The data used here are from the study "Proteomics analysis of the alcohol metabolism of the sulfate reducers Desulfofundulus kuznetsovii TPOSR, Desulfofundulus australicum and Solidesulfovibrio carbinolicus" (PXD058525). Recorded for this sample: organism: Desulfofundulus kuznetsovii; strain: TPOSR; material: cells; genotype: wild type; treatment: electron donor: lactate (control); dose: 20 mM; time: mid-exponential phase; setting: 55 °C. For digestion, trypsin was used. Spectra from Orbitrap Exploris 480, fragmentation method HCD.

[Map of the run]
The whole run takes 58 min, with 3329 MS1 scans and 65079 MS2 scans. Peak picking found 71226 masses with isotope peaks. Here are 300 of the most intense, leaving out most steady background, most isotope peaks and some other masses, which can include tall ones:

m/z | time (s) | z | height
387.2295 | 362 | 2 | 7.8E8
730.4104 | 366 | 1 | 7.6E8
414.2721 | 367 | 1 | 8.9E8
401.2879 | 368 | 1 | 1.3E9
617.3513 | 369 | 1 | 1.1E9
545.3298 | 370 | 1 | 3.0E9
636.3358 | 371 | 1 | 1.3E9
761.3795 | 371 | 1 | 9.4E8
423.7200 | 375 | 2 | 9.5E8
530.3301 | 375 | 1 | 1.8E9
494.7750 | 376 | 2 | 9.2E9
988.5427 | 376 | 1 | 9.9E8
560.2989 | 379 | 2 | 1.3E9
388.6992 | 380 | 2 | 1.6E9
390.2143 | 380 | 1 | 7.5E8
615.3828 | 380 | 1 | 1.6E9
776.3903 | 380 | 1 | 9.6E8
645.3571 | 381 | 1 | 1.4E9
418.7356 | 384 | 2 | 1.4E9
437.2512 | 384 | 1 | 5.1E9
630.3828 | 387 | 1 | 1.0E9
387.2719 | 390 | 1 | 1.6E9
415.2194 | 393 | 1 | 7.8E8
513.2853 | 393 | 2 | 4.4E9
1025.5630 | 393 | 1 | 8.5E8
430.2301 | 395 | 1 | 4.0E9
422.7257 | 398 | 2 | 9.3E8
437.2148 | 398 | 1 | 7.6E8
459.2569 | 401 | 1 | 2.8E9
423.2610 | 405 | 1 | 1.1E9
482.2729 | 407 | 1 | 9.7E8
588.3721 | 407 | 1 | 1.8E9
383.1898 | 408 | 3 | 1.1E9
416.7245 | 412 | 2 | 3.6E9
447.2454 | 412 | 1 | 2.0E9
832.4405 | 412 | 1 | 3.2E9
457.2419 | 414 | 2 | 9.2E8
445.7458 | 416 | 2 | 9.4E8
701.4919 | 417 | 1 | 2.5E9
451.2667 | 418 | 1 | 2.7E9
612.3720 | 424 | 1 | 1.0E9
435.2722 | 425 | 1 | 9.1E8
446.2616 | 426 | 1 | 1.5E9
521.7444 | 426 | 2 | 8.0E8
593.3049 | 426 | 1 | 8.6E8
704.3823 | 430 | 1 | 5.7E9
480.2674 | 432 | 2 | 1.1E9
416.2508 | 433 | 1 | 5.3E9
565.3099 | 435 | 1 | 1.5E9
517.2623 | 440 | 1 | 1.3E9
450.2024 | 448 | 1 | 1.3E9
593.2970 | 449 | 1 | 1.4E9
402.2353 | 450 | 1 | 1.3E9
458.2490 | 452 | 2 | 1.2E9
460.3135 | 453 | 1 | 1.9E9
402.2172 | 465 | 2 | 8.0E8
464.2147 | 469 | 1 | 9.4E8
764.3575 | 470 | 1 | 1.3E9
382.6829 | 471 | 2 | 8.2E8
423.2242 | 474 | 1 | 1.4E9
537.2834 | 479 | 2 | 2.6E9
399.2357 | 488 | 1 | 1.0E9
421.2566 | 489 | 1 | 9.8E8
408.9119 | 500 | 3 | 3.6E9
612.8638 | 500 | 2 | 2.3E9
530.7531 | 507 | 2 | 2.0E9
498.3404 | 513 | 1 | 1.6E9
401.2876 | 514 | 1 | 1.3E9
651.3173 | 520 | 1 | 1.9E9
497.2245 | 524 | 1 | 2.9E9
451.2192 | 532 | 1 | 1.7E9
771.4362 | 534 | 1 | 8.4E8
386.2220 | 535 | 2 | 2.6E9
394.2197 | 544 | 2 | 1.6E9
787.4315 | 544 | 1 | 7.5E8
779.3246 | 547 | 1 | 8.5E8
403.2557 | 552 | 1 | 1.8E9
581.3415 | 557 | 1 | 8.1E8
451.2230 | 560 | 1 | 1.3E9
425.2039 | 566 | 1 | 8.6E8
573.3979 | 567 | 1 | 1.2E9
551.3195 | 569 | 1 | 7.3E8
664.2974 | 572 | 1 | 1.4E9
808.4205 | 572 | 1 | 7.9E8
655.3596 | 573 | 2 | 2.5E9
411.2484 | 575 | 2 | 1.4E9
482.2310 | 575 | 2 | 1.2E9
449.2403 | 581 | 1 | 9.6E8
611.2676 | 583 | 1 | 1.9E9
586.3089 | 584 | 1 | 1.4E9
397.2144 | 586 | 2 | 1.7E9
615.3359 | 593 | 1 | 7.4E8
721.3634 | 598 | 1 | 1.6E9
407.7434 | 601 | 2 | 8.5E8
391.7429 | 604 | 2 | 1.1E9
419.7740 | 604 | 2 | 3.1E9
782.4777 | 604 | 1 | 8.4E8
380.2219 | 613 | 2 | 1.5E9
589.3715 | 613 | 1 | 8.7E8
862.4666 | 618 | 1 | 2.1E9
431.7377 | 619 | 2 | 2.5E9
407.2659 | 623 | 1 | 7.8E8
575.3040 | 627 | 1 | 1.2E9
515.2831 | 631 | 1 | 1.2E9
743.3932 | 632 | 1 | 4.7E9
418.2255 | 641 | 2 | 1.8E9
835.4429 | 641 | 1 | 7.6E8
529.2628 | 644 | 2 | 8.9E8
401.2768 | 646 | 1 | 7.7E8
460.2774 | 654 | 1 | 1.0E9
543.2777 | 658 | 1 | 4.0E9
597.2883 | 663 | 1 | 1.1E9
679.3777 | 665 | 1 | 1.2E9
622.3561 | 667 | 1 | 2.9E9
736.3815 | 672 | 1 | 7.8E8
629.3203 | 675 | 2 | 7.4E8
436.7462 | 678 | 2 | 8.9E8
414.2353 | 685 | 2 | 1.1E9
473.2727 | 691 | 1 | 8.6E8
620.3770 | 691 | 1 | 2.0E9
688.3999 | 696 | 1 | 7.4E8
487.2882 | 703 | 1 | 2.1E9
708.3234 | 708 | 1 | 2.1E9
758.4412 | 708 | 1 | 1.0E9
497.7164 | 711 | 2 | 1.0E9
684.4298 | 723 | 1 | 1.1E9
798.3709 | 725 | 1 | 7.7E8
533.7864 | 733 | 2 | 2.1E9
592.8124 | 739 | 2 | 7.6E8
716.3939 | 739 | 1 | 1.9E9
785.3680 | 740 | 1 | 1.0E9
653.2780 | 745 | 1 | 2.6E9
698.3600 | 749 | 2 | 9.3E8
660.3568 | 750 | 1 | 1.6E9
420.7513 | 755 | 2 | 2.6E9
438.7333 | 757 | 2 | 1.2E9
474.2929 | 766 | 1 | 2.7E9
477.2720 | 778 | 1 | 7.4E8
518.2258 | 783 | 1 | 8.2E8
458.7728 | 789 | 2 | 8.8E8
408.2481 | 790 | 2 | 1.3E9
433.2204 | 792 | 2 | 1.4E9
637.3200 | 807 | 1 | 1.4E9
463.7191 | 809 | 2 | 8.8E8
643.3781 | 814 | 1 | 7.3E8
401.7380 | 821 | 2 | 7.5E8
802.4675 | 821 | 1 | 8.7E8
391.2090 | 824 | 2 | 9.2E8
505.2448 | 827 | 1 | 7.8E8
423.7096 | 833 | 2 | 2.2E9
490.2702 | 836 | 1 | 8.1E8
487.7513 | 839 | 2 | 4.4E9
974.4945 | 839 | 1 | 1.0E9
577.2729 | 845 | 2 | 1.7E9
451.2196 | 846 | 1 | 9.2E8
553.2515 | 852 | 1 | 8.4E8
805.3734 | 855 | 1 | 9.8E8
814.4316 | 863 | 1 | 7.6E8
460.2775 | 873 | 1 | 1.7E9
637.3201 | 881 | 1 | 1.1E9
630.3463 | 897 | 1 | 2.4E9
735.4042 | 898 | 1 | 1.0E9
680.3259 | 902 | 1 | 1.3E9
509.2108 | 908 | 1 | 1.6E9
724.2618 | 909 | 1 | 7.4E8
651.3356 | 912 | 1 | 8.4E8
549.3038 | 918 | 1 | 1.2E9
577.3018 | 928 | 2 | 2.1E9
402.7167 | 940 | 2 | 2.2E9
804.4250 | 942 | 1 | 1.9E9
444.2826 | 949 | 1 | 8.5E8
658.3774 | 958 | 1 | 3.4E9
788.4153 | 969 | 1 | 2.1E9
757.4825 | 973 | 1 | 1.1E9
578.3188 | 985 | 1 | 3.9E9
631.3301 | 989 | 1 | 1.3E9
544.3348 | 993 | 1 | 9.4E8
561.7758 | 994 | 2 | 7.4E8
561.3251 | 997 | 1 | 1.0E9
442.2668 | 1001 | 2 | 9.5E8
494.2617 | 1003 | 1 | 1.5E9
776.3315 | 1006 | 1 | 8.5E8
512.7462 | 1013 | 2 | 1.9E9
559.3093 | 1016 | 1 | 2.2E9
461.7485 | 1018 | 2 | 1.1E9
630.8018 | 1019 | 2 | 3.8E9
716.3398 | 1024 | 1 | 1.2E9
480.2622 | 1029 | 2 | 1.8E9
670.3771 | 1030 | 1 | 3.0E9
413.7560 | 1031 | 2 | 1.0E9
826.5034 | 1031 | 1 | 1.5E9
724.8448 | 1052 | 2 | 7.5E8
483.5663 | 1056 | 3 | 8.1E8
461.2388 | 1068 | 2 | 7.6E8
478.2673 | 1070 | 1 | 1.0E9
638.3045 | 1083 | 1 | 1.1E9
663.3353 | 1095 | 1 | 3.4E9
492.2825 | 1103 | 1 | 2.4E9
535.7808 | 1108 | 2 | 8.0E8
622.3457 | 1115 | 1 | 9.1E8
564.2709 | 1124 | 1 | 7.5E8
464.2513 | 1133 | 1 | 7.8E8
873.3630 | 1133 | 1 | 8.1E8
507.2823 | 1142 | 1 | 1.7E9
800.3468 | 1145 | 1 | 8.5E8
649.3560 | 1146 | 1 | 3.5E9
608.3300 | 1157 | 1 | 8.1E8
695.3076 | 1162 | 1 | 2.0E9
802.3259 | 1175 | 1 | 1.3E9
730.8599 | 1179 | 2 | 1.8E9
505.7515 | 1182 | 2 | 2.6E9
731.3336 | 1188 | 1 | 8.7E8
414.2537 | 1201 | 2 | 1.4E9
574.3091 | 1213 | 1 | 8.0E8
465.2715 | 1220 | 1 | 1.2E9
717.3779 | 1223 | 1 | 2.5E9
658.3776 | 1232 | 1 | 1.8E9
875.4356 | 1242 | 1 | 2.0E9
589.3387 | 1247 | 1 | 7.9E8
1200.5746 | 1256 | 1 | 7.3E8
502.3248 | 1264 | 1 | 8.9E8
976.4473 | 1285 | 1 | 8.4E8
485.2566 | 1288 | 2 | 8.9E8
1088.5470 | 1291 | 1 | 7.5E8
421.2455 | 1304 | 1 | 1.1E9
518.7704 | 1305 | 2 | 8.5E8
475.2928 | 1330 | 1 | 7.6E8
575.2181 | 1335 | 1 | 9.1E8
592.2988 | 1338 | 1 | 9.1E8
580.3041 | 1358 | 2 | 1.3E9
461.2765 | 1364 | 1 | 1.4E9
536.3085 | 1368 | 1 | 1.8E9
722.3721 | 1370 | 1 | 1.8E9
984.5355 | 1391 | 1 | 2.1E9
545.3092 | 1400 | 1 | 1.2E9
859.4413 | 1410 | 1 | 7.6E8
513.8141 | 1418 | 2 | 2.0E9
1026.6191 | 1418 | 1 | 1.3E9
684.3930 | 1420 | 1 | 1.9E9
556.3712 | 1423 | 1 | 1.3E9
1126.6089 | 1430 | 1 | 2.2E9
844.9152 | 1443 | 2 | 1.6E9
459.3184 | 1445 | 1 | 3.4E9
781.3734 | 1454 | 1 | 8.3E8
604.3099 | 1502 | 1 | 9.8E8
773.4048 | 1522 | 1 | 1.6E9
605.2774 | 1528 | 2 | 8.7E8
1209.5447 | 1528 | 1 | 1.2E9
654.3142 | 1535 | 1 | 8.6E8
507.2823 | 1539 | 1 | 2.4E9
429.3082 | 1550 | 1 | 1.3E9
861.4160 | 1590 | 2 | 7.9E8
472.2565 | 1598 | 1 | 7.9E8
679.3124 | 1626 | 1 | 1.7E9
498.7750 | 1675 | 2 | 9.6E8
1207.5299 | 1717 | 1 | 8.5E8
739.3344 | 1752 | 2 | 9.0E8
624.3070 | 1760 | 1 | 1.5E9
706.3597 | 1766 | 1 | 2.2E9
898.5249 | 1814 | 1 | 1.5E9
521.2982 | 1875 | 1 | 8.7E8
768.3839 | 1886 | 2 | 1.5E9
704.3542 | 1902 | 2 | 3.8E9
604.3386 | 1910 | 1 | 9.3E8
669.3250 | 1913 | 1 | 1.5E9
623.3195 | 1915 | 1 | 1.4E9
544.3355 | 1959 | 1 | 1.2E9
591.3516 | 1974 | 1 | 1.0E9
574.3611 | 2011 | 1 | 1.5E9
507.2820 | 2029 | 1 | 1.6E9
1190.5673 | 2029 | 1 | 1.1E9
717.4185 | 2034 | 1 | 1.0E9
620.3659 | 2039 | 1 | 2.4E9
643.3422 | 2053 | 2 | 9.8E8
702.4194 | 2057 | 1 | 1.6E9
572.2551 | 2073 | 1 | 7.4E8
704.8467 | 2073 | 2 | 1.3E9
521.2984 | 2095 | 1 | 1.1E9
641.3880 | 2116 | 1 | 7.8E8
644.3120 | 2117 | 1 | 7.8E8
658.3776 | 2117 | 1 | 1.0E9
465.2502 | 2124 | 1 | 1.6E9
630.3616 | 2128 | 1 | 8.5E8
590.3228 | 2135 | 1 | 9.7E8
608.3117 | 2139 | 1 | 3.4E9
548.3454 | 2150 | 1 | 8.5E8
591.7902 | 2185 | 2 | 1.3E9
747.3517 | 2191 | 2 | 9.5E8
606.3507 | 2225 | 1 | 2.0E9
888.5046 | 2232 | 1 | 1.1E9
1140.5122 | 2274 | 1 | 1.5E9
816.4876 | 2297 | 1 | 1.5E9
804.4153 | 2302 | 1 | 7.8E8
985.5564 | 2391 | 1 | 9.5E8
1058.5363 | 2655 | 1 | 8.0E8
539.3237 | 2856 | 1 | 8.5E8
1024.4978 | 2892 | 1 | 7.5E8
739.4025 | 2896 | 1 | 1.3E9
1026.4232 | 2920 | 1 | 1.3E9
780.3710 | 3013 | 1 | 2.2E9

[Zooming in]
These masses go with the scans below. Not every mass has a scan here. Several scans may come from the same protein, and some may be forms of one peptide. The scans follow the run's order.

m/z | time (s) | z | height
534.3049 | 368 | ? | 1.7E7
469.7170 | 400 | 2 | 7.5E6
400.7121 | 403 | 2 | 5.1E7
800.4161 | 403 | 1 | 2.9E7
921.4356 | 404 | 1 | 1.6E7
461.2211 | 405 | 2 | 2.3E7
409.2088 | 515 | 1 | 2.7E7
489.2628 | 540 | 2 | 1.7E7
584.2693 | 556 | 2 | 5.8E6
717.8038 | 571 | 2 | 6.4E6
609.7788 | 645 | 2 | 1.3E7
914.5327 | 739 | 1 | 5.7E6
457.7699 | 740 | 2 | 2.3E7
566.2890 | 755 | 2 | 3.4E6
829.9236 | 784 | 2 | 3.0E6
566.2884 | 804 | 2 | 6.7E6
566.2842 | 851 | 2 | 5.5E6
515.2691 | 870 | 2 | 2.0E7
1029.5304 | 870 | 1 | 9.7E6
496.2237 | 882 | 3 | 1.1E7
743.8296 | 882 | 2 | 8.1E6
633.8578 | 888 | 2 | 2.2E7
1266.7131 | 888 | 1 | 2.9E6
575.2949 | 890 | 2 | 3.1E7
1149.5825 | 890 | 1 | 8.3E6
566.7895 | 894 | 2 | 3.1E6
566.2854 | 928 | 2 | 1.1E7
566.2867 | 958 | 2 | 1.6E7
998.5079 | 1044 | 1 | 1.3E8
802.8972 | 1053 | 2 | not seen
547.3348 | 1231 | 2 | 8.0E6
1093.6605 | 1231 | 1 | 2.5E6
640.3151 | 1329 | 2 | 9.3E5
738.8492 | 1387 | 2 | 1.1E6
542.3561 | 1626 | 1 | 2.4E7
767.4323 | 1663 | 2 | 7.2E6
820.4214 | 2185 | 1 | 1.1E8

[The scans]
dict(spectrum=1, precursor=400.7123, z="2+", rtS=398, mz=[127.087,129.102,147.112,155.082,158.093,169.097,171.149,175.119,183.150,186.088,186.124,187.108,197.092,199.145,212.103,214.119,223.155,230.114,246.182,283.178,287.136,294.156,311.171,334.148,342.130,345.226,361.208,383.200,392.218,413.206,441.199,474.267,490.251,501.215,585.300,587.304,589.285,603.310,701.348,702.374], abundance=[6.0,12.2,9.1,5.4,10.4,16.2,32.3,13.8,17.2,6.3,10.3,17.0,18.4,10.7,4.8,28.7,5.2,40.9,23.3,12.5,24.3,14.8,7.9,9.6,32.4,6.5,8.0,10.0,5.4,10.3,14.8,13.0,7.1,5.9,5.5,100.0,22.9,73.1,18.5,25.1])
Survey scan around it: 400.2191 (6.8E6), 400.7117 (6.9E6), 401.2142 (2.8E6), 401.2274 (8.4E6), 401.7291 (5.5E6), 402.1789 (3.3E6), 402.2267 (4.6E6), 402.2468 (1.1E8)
Candidates:
1. VNPEDVK	0.99
Peak labels: y5 = 587.304 | int(PED) = 342.130 | b2 = 214.119 | y2 = 246.182 | y6 = 701.348 | b2-NH3 = 197.092 | y5++ = 294.156 | int(PEDV) = 441.199 | a3 = 283.178 | y1-H2O = 129.102 | a2 = 186.124 | y1 = 147.112 | y3 = 361.208 | b3 = 311.171 | y4 = 490.251

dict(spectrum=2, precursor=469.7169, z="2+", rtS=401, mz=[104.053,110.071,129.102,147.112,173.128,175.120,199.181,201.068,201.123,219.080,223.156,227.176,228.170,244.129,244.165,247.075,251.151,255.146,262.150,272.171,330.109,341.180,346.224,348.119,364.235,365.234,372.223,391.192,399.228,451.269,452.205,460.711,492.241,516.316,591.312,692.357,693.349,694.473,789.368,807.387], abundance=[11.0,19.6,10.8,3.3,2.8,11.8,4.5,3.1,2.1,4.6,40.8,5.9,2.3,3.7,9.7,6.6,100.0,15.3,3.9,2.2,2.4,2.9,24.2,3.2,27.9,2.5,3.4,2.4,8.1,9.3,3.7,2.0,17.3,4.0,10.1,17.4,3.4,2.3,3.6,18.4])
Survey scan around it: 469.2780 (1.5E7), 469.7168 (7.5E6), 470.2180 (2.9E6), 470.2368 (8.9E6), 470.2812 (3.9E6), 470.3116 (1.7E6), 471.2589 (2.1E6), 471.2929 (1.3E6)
Candidates:
1. MDTVTESR	0.99
Peak labels: y7 = 807.387 | y6 = 692.357 | y4 = 492.241 | y1 = 175.120 | imm. M = 104.053 | y5 = 591.312 | b2 = 247.075 | a2 = 219.080 | y2 = 262.150 | y7-H2O = 789.368 | b3 = 348.119 | y3 = 391.192 | b3-H2O = 330.109 | precursor-H2O++ = 460.711

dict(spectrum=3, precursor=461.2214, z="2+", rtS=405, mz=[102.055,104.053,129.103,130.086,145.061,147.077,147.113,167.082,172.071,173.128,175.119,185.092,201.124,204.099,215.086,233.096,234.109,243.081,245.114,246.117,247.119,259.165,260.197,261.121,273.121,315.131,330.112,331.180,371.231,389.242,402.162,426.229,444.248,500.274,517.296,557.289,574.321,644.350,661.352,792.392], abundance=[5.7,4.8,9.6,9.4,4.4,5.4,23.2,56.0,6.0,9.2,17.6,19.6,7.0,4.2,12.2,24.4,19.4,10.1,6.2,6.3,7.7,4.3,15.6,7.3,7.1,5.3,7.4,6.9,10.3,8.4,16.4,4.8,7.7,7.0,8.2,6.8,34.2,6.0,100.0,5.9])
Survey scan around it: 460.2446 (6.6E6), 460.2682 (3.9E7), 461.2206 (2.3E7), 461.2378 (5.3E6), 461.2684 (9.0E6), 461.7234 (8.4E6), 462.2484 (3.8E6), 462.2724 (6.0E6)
Candidates:
1. EMSGQEIK	0.99
Peak labels: y6 = 661.352 | y5 = 574.321 | a2 = 233.096 | y1 = 147.113 | int(SGQE) = 402.162 | y2 = 260.197 | y3-H2O = 371.231 | b2-H2O = 243.081 | y1-H2O = 129.103 | y1-NH3 = 130.086 | y3 = 389.242 | y4 = 517.296 | b3-H2O = 330.112 | int(SGQ) = 273.121 | y4-NH3 = 500.274 | y6++ = 331.180 | y5-NH3 = 557.289 | y7 = 792.392 | a1 = 102.055 | int(GQE) = 315.131 | imm. M = 104.053 | int(SG) = 145.061

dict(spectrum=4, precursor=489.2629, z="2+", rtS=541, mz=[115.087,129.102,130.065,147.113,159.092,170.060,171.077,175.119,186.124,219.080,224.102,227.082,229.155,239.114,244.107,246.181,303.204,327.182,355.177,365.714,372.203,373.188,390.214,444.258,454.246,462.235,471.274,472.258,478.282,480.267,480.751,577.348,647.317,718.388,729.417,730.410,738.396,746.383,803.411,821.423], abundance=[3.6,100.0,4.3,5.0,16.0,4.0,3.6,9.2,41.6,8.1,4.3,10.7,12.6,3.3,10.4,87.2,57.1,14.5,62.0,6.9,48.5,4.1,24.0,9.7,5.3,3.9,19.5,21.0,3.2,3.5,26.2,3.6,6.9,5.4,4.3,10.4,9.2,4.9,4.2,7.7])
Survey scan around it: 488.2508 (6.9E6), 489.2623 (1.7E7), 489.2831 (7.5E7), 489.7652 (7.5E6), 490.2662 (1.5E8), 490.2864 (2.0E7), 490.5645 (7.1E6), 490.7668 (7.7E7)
Candidates:
1. RDEVFVGR	0.85
Peak labels: precursor-NH3++ = 480.751 | y1 = 175.119 | y7 = 821.423 | b5 = 647.317 | a6 = 718.388 | b6 = 746.383 | b7 = 803.411 | a3 = 373.188 | y5 = 577.348 | y4 = 478.282

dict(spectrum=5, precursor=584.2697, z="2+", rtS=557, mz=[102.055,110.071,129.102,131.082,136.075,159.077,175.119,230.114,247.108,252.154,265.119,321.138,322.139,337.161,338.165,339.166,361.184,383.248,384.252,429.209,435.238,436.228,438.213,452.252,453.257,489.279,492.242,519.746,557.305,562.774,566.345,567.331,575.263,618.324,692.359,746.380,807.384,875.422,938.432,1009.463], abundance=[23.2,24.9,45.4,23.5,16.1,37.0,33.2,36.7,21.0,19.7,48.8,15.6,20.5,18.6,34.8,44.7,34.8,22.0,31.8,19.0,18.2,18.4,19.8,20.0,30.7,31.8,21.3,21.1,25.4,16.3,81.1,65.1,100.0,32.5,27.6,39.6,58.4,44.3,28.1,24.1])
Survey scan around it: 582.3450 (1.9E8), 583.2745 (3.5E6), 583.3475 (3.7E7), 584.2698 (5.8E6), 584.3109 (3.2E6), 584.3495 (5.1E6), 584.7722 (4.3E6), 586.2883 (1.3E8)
Compared with scan 2, the neutral mass is about 229.11 Da heavier. Recurring here: that scan's y1, y4, y6 and y7.
Candidates:
1. SAAMDTVTESR	0.99
Peak labels: precursor-H2O++ = 575.263 | y7 = 807.384 | b2 = 159.077 | b3 = 230.114 | y1 = 175.119 | y8 = 938.432 | y6 = 692.359 | y9 = 1009.463 | a2 = 131.082 | imm. E = 102.055 | y4 = 492.242

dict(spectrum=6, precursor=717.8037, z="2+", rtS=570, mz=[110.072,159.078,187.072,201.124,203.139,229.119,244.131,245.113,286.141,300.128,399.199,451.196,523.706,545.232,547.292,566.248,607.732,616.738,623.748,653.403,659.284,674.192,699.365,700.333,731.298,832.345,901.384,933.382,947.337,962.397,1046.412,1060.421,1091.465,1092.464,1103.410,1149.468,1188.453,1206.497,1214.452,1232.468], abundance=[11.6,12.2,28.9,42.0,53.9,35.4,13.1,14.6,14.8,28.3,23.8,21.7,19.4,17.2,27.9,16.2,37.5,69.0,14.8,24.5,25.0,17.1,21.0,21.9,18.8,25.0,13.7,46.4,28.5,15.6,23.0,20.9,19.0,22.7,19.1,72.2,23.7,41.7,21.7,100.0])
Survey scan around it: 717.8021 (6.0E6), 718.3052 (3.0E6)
Candidates: unknown

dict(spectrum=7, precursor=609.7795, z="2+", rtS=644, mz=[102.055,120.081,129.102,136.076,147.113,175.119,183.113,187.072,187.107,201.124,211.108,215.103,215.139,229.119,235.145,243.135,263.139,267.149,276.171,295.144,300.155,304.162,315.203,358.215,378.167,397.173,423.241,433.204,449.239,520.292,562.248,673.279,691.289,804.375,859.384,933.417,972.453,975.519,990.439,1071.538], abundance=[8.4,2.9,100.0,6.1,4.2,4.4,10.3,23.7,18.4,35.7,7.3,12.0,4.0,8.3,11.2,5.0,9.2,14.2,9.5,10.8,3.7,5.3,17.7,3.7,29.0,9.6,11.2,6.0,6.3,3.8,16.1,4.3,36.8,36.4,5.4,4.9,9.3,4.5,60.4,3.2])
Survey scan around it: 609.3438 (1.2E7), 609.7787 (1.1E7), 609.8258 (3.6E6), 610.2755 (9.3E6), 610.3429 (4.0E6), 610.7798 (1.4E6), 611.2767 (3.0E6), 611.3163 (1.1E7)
Candidates:
1. EVGELEEEER	0.99
Peak labels: y8 = 990.439 | y5 = 691.289 | y6 = 804.375 | a2 = 201.124 | int(GE) = 187.072 | y4 = 562.248 | b4-H2O = 397.173 | a1 = 102.055 | b2 = 229.119 | b2-H2O = 211.108 | y3 = 433.204 | y2 = 304.162 | int(EL) = 243.135 | y7 = 933.417 | y1 = 175.119 | y5-H2O = 673.279 | int(EL-CO) = 215.139 | int(GEL) = 300.155

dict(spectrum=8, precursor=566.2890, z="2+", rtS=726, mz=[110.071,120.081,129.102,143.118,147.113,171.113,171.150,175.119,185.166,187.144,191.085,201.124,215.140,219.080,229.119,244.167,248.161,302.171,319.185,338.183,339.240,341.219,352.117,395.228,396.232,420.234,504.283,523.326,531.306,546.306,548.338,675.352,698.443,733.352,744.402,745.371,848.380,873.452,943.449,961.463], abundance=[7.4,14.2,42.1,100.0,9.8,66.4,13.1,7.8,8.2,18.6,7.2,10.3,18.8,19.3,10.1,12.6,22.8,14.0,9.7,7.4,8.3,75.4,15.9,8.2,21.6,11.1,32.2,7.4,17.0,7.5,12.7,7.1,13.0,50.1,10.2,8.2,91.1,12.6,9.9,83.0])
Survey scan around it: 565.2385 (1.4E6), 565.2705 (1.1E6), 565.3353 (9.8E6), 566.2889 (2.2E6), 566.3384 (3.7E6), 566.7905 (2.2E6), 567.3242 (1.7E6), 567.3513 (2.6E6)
Candidates:
1. AVLDGGDYPPK	0.99
Peak labels: a2 = 143.118 | y8 = 848.380 | y9 = 961.463 | y3 = 341.219 | b2 = 171.113 | y7 = 733.352 | y1-H2O = 129.102 | y4 = 504.283 | y2 = 244.167 | int(LD-CO) = 201.124 | int(LD) = 229.119 | y9-H2O = 943.449 | y1 = 147.113

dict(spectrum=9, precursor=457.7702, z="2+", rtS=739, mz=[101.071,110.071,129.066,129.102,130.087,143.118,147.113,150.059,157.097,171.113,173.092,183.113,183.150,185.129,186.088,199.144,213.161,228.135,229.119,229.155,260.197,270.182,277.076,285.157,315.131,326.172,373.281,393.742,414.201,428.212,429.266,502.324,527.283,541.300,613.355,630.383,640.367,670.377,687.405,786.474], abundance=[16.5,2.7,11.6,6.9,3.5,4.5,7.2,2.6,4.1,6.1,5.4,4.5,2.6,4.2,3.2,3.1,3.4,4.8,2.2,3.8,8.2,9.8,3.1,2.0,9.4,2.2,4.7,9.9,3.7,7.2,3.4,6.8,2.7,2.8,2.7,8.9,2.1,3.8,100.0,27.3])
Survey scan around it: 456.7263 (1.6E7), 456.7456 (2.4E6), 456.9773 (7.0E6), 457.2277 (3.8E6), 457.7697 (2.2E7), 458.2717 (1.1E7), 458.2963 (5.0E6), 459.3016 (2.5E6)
Candidates:
1. GAVGQEILK	0.99
Peak labels: y6 = 687.405 | y7 = 786.474 | a2 = 101.071 | b2 = 129.066 | y7++ = 393.742 | int(GQE) = 315.131 | y5 = 630.383 | y2 = 260.197 | y1 = 147.113 | int(GQEI) = 428.212 | y1-H2O = 129.102 | y4 = 502.324 | int(AV) = 171.113 | b3 = 228.135 | y3 = 373.281 | int(AV-CO) = 143.118 | int(VG) = 157.097 | y6-NH3 = 670.377 | int(VGQE) = 414.201 | y1-NH3 = 130.087 | int(GQ) = 186.088 | y5-NH3 = 613.355 | b4 = 285.157

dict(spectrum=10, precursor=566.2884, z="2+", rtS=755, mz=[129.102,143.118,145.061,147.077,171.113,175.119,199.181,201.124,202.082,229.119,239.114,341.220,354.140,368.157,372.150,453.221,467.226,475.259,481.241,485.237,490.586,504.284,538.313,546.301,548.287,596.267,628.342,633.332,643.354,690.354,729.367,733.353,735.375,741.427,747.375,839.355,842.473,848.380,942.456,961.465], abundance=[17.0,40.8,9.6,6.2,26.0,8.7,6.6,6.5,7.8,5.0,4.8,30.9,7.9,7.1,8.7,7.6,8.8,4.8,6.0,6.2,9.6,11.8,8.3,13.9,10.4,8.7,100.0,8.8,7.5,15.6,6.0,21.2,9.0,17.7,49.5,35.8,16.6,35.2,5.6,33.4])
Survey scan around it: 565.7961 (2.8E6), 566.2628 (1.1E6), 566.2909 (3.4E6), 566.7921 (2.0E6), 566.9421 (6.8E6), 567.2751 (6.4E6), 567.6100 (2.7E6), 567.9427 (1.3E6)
The same precursor as scan 8 and at about the same time. The peaks in common include scan 8's b2, y3, y4, y7, y8 and y9.
Candidates:
1. AVLDGGDYPPK	0.90
Peak labels: a2 = 143.118 | y8 = 848.380 | y9 = 961.465 | y3 = 341.220 | b2 = 171.113 | y7 = 733.353 | y1-H2O = 129.102 | y4 = 504.284 | y9++ = 481.241

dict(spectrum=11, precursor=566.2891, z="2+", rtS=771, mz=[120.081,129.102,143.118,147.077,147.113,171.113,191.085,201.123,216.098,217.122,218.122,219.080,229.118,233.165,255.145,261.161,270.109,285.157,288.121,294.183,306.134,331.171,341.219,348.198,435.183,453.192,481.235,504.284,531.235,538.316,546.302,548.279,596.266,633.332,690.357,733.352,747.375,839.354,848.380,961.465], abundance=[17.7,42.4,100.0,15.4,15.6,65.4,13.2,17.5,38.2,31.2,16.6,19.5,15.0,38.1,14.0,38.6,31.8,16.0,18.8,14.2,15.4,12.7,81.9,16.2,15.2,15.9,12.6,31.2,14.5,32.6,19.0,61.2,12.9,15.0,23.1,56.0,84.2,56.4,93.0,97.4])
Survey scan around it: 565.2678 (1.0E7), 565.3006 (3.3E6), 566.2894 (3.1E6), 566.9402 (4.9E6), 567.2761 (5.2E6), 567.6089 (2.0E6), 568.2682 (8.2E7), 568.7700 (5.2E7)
Same precursor as scan 8. Recurring here: scan 8's b2, y1, y3, y4, y7, y8 and y9.
Candidates:
1. AVLDGGDYPPK	0.95
Peak labels: a2 = 143.118 | y9 = 961.465 | y8 = 848.380 | y3 = 341.219 | b2 = 171.113 | y7 = 733.352 | y1-H2O = 129.102 | y4 = 504.284 | int(LD-CO) = 201.123 | y1 = 147.113 | int(LD) = 229.118 | y9++ = 481.235

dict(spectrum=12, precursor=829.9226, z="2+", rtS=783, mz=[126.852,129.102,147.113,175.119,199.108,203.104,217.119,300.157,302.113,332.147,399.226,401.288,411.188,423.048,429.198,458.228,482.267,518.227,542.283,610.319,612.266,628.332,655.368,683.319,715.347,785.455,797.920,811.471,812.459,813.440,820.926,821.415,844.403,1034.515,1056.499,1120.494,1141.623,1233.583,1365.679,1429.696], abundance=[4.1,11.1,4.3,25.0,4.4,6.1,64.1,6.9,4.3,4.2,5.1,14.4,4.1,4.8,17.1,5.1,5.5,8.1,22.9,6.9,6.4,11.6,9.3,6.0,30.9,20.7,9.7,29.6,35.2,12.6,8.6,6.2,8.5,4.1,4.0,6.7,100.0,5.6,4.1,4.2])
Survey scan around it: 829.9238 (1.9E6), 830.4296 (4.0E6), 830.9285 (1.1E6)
Candidates:
1. KTPVLM[+15.9949]EPDQELDK	0.70
Peak labels: y12++ = 715.347 | y1-H2O = 129.102 | precursor-CH4SO++ = 797.920 | precursor-H2O++ = 820.926 | y7 = 844.403 | y9 = 1120.494 | precursor-NH3++ = 821.415 | y10 = 1233.583 | y1 = 147.113 | y12 = 1429.696

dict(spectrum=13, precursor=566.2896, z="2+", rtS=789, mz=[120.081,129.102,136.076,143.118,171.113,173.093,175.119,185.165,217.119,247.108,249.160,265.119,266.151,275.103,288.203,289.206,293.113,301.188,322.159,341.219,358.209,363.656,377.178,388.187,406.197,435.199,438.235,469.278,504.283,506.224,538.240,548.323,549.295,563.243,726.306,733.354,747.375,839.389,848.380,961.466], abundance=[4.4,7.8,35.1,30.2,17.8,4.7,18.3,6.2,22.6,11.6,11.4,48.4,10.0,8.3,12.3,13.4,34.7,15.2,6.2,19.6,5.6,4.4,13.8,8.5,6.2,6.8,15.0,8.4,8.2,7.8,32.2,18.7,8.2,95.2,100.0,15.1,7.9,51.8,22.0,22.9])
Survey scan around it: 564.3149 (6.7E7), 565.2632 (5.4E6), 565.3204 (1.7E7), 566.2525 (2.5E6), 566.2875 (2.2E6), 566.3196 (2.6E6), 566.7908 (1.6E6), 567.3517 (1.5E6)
The same precursor as scan 11 and at about the same time. Recurring here: that scan's b2, y3, y4, y7, y8 and y9.
Candidates:
1. AVLDGGDYPPK	0.90
Peak labels: imm. Y = 136.076 | a2 = 143.118 | y9 = 961.466 | y8 = 848.380 | y3 = 341.219 | b2 = 171.113 | y7 = 733.354 | b5-H2O = 438.235 | y4 = 504.283 | y1-H2O = 129.102

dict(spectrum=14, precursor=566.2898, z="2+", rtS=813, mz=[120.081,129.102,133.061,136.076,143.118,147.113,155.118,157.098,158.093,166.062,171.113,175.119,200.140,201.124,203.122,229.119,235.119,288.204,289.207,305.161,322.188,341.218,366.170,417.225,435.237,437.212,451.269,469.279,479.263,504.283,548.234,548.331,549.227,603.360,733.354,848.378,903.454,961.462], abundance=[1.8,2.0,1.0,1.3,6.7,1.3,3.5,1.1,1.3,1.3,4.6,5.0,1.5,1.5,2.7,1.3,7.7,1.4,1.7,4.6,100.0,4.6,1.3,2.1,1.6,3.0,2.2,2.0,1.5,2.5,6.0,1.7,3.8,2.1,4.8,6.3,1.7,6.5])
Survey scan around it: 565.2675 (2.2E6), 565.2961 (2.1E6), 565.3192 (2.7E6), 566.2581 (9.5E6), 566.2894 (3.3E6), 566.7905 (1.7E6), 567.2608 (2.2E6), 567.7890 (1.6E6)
Same precursor as scan 13 and at about the same time. Shared peaks include scan 13's b2, y3, y4, y7, y8 and y9.
Candidates:
1. AVLDGGDYPPK	0.95
Peak labels: a2 = 143.118 | y9 = 961.462 | y8 = 848.378 | y7 = 733.354 | b2 = 171.113 | y3 = 341.218 | y4 = 504.283 | y1-H2O = 129.102 | imm. Y = 136.076 | y1 = 147.113

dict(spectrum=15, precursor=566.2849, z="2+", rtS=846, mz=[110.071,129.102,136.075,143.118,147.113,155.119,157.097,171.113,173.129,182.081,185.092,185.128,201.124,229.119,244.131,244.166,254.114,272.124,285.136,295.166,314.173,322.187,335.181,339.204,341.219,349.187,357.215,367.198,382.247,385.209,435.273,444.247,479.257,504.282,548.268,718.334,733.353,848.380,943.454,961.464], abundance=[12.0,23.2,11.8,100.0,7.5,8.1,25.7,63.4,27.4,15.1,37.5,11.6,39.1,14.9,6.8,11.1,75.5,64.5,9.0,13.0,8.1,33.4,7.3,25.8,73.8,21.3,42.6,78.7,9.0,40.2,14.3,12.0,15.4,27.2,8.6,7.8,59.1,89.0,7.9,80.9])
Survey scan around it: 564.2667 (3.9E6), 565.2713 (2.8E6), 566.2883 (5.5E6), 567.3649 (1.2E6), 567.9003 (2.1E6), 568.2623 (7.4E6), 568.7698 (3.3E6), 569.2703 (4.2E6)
The same precursor as scan 10, but 2 min later. The peaks in common include scan 10's b2, y3, y4, y7, y8 and y9.
Candidates:
1. AVLDGGDYPPK	0.90
Peak labels: a2 = 143.118 | y8 = 848.380 | y9 = 961.464 | y3 = 341.219 | b2 = 171.113 | y7 = 733.353 | int(VLDG) = 385.209 | int(LD-CO) = 201.124 | y4 = 504.282 | y1-H2O = 129.102 | int(LD) = 229.119 | imm. Y = 136.075 | y2 = 244.166 | y9-H2O = 943.454 | y1 = 147.113

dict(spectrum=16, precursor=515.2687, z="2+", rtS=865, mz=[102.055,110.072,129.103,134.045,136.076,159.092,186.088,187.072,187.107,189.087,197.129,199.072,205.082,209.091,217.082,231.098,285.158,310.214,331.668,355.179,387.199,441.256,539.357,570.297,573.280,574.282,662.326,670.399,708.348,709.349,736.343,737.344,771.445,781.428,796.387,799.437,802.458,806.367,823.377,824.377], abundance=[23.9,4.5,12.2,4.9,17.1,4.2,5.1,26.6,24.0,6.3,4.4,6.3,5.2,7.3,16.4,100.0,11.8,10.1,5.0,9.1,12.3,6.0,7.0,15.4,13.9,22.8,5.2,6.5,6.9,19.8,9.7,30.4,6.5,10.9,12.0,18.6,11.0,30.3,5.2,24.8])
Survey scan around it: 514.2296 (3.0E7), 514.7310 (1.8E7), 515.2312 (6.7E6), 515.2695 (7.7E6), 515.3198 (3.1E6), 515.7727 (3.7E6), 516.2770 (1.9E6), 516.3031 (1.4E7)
Candidates:
1. KTPVLMEPD	0.99
Peak labels: y2 = 231.098 | imm. E = 102.055 | b7 = 799.437 | int(PVLME) = 570.297 | b7-H2O = 781.428 | int(PVL) = 310.214 | b5 = 539.357 | a7 = 771.445 | b6 = 670.399 | int(PVLM) = 441.256 | y1 = 134.045

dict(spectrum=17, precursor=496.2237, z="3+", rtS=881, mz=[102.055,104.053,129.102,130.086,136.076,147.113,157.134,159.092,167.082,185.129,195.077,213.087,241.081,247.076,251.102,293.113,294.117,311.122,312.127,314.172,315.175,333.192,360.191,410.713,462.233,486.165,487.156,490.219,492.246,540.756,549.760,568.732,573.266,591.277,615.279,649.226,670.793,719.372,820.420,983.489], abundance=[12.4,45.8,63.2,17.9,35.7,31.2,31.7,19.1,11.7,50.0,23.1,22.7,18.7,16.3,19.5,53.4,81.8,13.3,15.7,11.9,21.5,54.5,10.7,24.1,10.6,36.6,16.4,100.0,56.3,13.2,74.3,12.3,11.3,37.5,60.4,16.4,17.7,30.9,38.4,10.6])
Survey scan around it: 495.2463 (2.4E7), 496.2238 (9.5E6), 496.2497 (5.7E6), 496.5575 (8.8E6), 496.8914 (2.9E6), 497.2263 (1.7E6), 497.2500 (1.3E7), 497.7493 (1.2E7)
Candidates:
1. QEMDYTKEEWK	0.99
Peak labels: precursor-H2O+++ = 490.219 | y8++ = 549.760 | y1-H2O = 129.102 | y9++ = 615.279 | y7++ = 492.246 | y2 = 333.192 | imm. M = 104.053 | y6 = 820.420 | y4 = 591.277 | b4-H2O = 486.165 | imm. Y = 136.076 | y1 = 147.113 | y5 = 719.372 | y6++ = 410.713 | imm. W = 159.092 | b2-NH3 = 241.081 | y1-NH3 = 130.086 | y10-H2O++ = 670.793 | b5-H2O = 649.226 | int(MD) = 247.076 | y8-H2O++ = 540.756 | imm. E = 102.055 | b9-H2O++ = 568.732 | y4-H2O = 573.266 | y5++ = 360.191 | y7 = 983.489 | y3 = 462.233

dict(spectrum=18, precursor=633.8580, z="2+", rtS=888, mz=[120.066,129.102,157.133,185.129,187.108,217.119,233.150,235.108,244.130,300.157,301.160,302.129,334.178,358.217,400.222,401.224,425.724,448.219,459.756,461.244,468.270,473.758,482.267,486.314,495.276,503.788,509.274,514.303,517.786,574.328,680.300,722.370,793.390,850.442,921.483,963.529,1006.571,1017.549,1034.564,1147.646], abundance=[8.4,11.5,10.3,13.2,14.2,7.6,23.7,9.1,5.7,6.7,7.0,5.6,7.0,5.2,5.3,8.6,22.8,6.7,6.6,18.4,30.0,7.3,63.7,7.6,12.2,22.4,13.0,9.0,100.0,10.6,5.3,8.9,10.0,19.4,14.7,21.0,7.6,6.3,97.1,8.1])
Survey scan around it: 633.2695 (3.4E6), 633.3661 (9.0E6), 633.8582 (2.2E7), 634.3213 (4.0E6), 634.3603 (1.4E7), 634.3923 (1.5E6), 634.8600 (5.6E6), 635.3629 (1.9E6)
Candidates:
1. KILHDDQLAIT	0.99
Peak labels: b9++ = 517.786 | b9 = 1034.564 | b8++ = 482.267 | y2 = 233.150 | b7++ = 425.724 | b8 = 963.529 | b7 = 850.442 | int(LA) = 185.129 | b9-NH3++ = 509.274 | b10++ = 574.328 | int(LA-CO) = 157.133 | y1 = 120.066 | b10 = 1147.646 | a9 = 1006.571 | b8-NH3++ = 473.758

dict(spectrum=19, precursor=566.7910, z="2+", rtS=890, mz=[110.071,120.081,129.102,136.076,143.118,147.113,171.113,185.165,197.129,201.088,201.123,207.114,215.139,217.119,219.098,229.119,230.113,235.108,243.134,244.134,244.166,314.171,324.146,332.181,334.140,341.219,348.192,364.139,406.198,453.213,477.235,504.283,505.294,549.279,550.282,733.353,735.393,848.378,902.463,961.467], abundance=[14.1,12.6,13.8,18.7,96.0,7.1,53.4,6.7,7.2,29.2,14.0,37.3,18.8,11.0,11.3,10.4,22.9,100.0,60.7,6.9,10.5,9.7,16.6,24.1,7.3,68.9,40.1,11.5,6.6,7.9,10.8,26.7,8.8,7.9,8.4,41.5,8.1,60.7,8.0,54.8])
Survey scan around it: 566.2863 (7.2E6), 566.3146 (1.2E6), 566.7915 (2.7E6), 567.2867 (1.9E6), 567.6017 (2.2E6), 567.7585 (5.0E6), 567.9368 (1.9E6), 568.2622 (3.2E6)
Candidates:
1. AVLDGGDYPPK picked at isotope +1	0.99
Peak labels: a2 = 143.118 | y3 = 341.219 | y8 = 848.378 | y9 = 961.467 | b2 = 171.113 | y7 = 733.353 | y4 = 504.283 | imm. Y = 136.076 | int(LD-CO) = 201.123 | y1-H2O = 129.102 | y2 = 244.166 | int(LD) = 229.119 | y1 = 147.113

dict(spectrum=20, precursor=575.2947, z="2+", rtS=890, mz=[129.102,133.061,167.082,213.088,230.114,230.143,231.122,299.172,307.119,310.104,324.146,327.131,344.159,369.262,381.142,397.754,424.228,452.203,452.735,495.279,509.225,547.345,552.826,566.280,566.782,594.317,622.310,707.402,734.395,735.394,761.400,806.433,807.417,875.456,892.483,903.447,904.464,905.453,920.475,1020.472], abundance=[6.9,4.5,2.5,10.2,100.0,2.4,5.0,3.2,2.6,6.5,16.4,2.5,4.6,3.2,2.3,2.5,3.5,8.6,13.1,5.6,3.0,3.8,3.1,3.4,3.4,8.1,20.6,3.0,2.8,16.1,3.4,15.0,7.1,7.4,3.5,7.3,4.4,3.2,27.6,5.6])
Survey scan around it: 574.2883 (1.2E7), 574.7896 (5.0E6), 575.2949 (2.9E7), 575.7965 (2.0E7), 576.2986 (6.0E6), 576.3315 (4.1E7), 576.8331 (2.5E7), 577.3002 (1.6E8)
Candidates:
1. WHQGIIANPN	0.99
Peak labels: y2 = 230.114 | b8 = 920.475 | b5 = 622.310 | b2 = 324.146 | b6 = 735.394 | b7 = 806.433 | y2-NH3 = 213.088 | b3 = 452.203 | a5 = 594.317 | b8-NH3 = 903.447 | y3 = 344.159 | y1 = 133.061 | a8 = 892.483 | precursor-NH3++ = 566.782 | int(QGI) = 299.172 | b4 = 509.225 | a6 = 707.402 | y3-NH3 = 327.131

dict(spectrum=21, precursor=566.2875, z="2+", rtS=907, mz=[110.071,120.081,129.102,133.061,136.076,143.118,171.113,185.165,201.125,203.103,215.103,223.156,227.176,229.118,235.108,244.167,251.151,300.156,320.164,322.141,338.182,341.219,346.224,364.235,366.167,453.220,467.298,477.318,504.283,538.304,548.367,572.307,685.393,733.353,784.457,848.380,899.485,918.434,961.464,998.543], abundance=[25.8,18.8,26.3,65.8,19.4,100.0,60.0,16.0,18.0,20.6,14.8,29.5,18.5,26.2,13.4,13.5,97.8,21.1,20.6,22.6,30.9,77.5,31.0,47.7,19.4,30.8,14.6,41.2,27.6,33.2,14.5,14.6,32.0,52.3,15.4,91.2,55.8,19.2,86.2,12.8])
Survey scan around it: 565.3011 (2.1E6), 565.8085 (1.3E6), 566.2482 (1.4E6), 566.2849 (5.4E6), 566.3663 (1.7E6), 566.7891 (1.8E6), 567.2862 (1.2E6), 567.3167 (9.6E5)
Same precursor as scan 10, but 3 min later. Recurring here: scan 10's b2, y3, y4, y7, y8 and y9.
Candidates:
1. AVLDGGDYPPK	0.95
Peak labels: a2 = 143.118 | y8 = 848.380 | y9 = 961.464 | y3 = 341.219 | b2 = 171.113 | y7 = 733.353 | y4 = 504.283 | y1-H2O = 129.102 | imm. Y = 136.076 | y2 = 244.167

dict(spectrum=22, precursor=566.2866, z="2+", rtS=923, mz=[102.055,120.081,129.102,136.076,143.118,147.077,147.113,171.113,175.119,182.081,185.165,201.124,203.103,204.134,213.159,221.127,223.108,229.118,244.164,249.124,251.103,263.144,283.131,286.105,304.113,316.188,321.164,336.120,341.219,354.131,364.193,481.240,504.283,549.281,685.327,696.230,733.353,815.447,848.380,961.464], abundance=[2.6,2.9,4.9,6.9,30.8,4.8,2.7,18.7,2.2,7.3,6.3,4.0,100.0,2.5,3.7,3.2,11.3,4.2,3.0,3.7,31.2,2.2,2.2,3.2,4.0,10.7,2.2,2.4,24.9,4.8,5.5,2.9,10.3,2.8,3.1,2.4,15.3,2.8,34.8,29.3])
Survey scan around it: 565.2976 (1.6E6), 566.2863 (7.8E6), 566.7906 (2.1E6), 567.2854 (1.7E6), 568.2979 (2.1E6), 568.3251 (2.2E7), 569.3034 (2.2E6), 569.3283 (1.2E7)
Same precursor as scan 21 and at about the same time. The peaks in common include scan 21's b2, y2, y3, y4, y7, y8 and y9.
Candidates:
1. AVLDGGDYPPK	0.95
Peak labels: y8 = 848.380 | a2 = 143.118 | y9 = 961.464 | y3 = 341.219 | b2 = 171.113 | y7 = 733.353 | y4 = 504.283 | imm. Y = 136.076 | int(VL-CO) = 185.165 | y1-H2O = 129.102 | int(LD) = 229.118 | int(LD-CO) = 201.124 | int(VL) = 213.159 | y2 = 244.164 | y9++ = 481.240 | y1 = 147.113 | int(GDY) = 336.120

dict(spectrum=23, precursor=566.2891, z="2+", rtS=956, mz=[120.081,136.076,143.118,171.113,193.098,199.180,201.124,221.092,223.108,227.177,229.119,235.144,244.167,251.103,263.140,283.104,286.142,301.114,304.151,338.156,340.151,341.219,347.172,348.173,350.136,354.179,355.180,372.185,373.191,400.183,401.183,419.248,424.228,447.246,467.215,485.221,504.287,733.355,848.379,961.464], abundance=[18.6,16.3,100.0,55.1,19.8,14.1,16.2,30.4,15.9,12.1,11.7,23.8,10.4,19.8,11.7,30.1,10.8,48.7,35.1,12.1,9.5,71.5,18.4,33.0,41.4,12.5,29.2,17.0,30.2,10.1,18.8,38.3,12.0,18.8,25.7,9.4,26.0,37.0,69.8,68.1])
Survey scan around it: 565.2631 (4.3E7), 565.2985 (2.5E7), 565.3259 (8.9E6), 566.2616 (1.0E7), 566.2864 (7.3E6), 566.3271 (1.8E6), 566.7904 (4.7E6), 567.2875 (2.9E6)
The same precursor as scan 11, but 3 min later. Shared peaks include that scan's b2, y3, y4, y7, y8 and y9.
Candidates:
1. AVLDGGDYPPK	0.95
Peak labels: a2 = 143.118 | y3 = 341.219 | y8 = 848.379 | y9 = 961.464 | b2 = 171.113 | y7 = 733.355 | y4 = 504.287 | imm. Y = 136.076 | int(LD-CO) = 201.124 | int(LD) = 229.119 | int(LDG) = 286.142 | y2 = 244.167

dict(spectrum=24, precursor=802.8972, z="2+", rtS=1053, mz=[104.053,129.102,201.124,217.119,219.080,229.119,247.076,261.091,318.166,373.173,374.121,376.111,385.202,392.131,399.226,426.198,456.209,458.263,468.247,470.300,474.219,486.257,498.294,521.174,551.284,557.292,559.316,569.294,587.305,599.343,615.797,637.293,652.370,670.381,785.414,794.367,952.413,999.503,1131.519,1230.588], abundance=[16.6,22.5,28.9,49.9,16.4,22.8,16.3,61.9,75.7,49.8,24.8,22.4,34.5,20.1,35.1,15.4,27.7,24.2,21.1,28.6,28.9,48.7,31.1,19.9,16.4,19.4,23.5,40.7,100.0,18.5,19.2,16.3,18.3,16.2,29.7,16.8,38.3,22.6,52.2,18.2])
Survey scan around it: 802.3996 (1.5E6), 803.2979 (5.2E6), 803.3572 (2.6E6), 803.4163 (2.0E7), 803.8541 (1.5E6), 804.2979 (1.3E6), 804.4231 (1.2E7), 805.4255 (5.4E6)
Candidates:
1. KEAVNEGLEMDLEK	0.50
Peak labels: y4-H2O = 486.257 | y1-H2O = 129.102 | precursor-NH3++ = 794.367 | imm. M = 104.053

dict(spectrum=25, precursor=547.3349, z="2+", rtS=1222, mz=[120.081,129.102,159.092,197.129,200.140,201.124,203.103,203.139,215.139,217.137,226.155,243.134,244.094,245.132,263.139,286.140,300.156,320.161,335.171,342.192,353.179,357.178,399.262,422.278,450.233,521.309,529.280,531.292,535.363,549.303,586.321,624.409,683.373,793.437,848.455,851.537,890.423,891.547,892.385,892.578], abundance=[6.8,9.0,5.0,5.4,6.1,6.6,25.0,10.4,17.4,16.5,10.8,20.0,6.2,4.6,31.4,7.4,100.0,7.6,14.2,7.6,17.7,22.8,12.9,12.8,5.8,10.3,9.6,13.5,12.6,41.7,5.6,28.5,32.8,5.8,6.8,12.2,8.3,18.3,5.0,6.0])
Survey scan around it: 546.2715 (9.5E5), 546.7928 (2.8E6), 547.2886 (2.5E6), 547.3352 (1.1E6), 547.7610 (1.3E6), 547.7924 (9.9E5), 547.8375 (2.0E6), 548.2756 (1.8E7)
Candidates:
1. IENLPKPVIA	0.99
Peak labels: b5-H2O = 549.303 | y6 = 624.409 | b3 = 357.178 | b2 = 243.134 | a2 = 215.139 | y4 = 399.262 | int(PKPV) = 422.278 | int(PKPVI) = 535.363 | y8 = 851.537 | y2 = 203.139

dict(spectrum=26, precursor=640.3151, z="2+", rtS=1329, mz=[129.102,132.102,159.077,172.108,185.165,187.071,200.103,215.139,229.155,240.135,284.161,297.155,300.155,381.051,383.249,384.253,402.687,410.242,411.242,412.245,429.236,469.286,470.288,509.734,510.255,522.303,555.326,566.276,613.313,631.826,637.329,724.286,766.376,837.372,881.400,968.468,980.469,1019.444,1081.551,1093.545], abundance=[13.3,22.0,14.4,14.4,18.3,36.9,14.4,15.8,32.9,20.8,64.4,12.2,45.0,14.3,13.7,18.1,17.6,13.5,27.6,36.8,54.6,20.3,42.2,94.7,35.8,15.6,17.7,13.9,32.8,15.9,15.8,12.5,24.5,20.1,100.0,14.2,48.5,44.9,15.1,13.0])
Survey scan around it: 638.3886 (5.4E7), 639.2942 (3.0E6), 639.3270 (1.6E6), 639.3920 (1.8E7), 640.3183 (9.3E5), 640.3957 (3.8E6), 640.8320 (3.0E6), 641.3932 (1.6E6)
Candidates:
1. GELVDEDALYR	0.99
Peak labels: y7 = 881.400 | y8 = 980.469 | b3 = 300.155 | b2 = 187.071 | y6 = 766.376 | y5 = 637.329 | y4 = 522.303 | a2 = 159.077 | y9 = 1093.545

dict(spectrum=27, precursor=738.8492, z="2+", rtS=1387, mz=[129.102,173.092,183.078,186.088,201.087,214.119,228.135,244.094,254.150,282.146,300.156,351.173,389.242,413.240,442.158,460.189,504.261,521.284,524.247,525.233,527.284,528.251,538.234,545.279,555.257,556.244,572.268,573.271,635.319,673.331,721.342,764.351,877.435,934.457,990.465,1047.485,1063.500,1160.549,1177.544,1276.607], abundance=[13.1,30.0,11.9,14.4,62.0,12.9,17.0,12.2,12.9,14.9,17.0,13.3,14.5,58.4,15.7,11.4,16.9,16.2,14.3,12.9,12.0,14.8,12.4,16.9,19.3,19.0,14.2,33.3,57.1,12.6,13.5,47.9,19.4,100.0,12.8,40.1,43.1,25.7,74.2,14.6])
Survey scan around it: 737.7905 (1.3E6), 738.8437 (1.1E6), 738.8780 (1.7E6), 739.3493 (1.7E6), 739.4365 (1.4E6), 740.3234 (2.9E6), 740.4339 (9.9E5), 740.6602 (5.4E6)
Candidates:
1. EAVNEGLEMDLEK	0.99
Peak labels: y8 = 934.457 | y10 = 1177.544 | b2 = 201.087 | y6 = 764.351 | y9 = 1063.500 | a2 = 173.092 | y7 = 877.435 | b3 = 300.156 | b3-H2O = 282.146 | y11 = 1276.607 | y3 = 389.242 | y1-H2O = 129.102 | b5-H2O = 525.233 | int(VN) = 214.119 | int(NE) = 244.094 | b2-H2O = 183.078

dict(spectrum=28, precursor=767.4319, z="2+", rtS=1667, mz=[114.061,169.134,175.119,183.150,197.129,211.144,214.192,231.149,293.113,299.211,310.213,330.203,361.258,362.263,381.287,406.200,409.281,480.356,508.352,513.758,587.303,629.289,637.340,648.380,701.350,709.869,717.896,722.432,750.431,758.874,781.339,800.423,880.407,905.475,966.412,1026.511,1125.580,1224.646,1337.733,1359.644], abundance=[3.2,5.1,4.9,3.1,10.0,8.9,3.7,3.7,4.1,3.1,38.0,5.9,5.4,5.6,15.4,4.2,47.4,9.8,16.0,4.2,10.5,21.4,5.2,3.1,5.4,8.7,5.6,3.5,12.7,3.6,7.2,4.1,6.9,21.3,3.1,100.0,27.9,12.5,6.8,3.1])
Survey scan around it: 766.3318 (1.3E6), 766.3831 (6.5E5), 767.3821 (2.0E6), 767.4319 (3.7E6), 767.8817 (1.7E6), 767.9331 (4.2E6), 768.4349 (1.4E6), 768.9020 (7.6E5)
Candidates:
1. VPLVVPEVNPEDVK	0.99
Peak labels: y9 = 1026.511 | b4 = 409.281 | b3 = 310.213 | y10 = 1125.580 | b5 = 508.352 | a4 = 381.287 | y11 = 1224.646 | y5 = 587.303 | b2 = 197.129 | a5 = 480.356 | int(PL) = 211.144 | y12 = 1337.733 | y13++ = 717.896 | y6 = 701.350 | a2 = 169.134 | y9++ = 513.758 | y7 = 800.423 | int(PL-CO) = 183.150

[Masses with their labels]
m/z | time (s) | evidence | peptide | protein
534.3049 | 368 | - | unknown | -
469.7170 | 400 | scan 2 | MDTVTESR | guaB
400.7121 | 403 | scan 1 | VNPEDVK | asd
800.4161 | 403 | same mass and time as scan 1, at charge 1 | VNPEDVK | asd
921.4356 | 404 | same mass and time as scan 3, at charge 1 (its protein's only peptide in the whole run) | EMSGQEIK | Predicted Fe-Mo cluster-binding protein, NifX family (A0A1M6I8T3) (rests on one peptide)
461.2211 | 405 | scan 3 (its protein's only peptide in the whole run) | EMSGQEIK | Predicted Fe-Mo cluster-binding protein, NifX family (A0A1M6I8T3) (rests on one peptide)
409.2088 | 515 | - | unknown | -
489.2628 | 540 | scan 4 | RDEVFVGR | asd
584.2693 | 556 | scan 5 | SAAMDTVTESR | guaB
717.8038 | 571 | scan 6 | unknown | -
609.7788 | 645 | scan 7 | EVGELEEEER | Tetratricopeptide repeat-containing protein (A0A1M6FQ53)
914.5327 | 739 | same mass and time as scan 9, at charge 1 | GAVGQEILK | asd
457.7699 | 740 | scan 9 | GAVGQEILK | asd
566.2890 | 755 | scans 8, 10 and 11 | AVLDGGDYPPK | asd
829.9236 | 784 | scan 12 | KTPVLM[+15.9949]EPDQELDK (uncertain) | Tetratricopeptide repeat-containing protein (A0A1M6FQ53), if the peptide is right
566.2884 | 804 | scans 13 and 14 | AVLDGGDYPPK | asd
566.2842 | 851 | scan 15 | AVLDGGDYPPK | asd
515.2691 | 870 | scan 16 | KTPVLMEPD | Tetratricopeptide repeat-containing protein (A0A1M6FQ53)
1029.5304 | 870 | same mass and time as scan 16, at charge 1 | KTPVLMEPD | Tetratricopeptide repeat-containing protein (A0A1M6FQ53)
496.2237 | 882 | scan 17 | QEMDYTKEEWK | asd
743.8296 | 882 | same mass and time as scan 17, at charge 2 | QEMDYTKEEWK | asd
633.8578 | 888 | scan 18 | KILHDDQLAIT | asd
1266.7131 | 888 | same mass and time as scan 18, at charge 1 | KILHDDQLAIT | asd
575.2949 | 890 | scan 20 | WHQGIIANPN | asd
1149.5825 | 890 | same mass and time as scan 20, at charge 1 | WHQGIIANPN | asd
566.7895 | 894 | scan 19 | AVLDGGDYPPK picked at isotope +1 | asd
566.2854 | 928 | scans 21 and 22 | AVLDGGDYPPK | asd
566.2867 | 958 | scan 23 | AVLDGGDYPPK | asd
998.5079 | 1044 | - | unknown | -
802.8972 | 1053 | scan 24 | KEAVNEGLEMDLEK (uncertain) | short-chain-enoyl-CoA hydratase (A0A1M6KEN0), if the peptide is right
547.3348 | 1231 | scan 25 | IENLPKPVIA | short-chain-enoyl-CoA hydratase (A0A1M6KEN0)
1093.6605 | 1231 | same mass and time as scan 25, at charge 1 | IENLPKPVIA | short-chain-enoyl-CoA hydratase (A0A1M6KEN0)
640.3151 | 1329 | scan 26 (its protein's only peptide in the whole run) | GELVDEDALYR | D-3-phosphoglycerate dehydrogenase (A0A1M6G6Z9) (rests on one peptide)
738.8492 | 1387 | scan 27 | EAVNEGLEMDLEK | short-chain-enoyl-CoA hydratase (A0A1M6KEN0)
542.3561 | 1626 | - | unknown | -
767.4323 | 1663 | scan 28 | VPLVVPEVNPEDVK | asd
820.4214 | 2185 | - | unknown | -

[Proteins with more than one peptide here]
- Scans 1, 4, 8, 9, 10, 11, 13, 14, 15, 17, 18, 19, 20, 21, 22, 23 and 28: 8 peptides of Aspartate-semialdehyde dehydrogenase (asd, A0A1M6B6U7, Desulfofundulus thermosubterraneus). These scans cover residues 11-19, 102-125, 172-182, 200-210, 217-227 and 286-293 of its 338 residues.
- Scans 2 and 5: 2 peptides of Inosine-5'-monophosphate dehydrogenase (guaB, A0A4P6HQZ5, Solidesulfovibrio carbinolicus). These scans cover residues 46-56 of its 485 residues.
- Scans 7 and 16: 2 peptides of Tetratricopeptide repeat-containing protein (SAMN02745219_01512, A0A1M6FQ53, Desulfofundulus thermosubterraneus). These scans cover residues 329-337 and 537-546 of its 627 residues. Scan 12 may belong here too.
- Scans 25 and 27: 2 peptides of short-chain-enoyl-CoA hydratase (SAMN02745219_02857, A0A1M6KEN0, Desulfofundulus thermosubterraneus). These scans cover residues 93-102 and 212-224 of its 260 residues. Scan 24 may belong here too.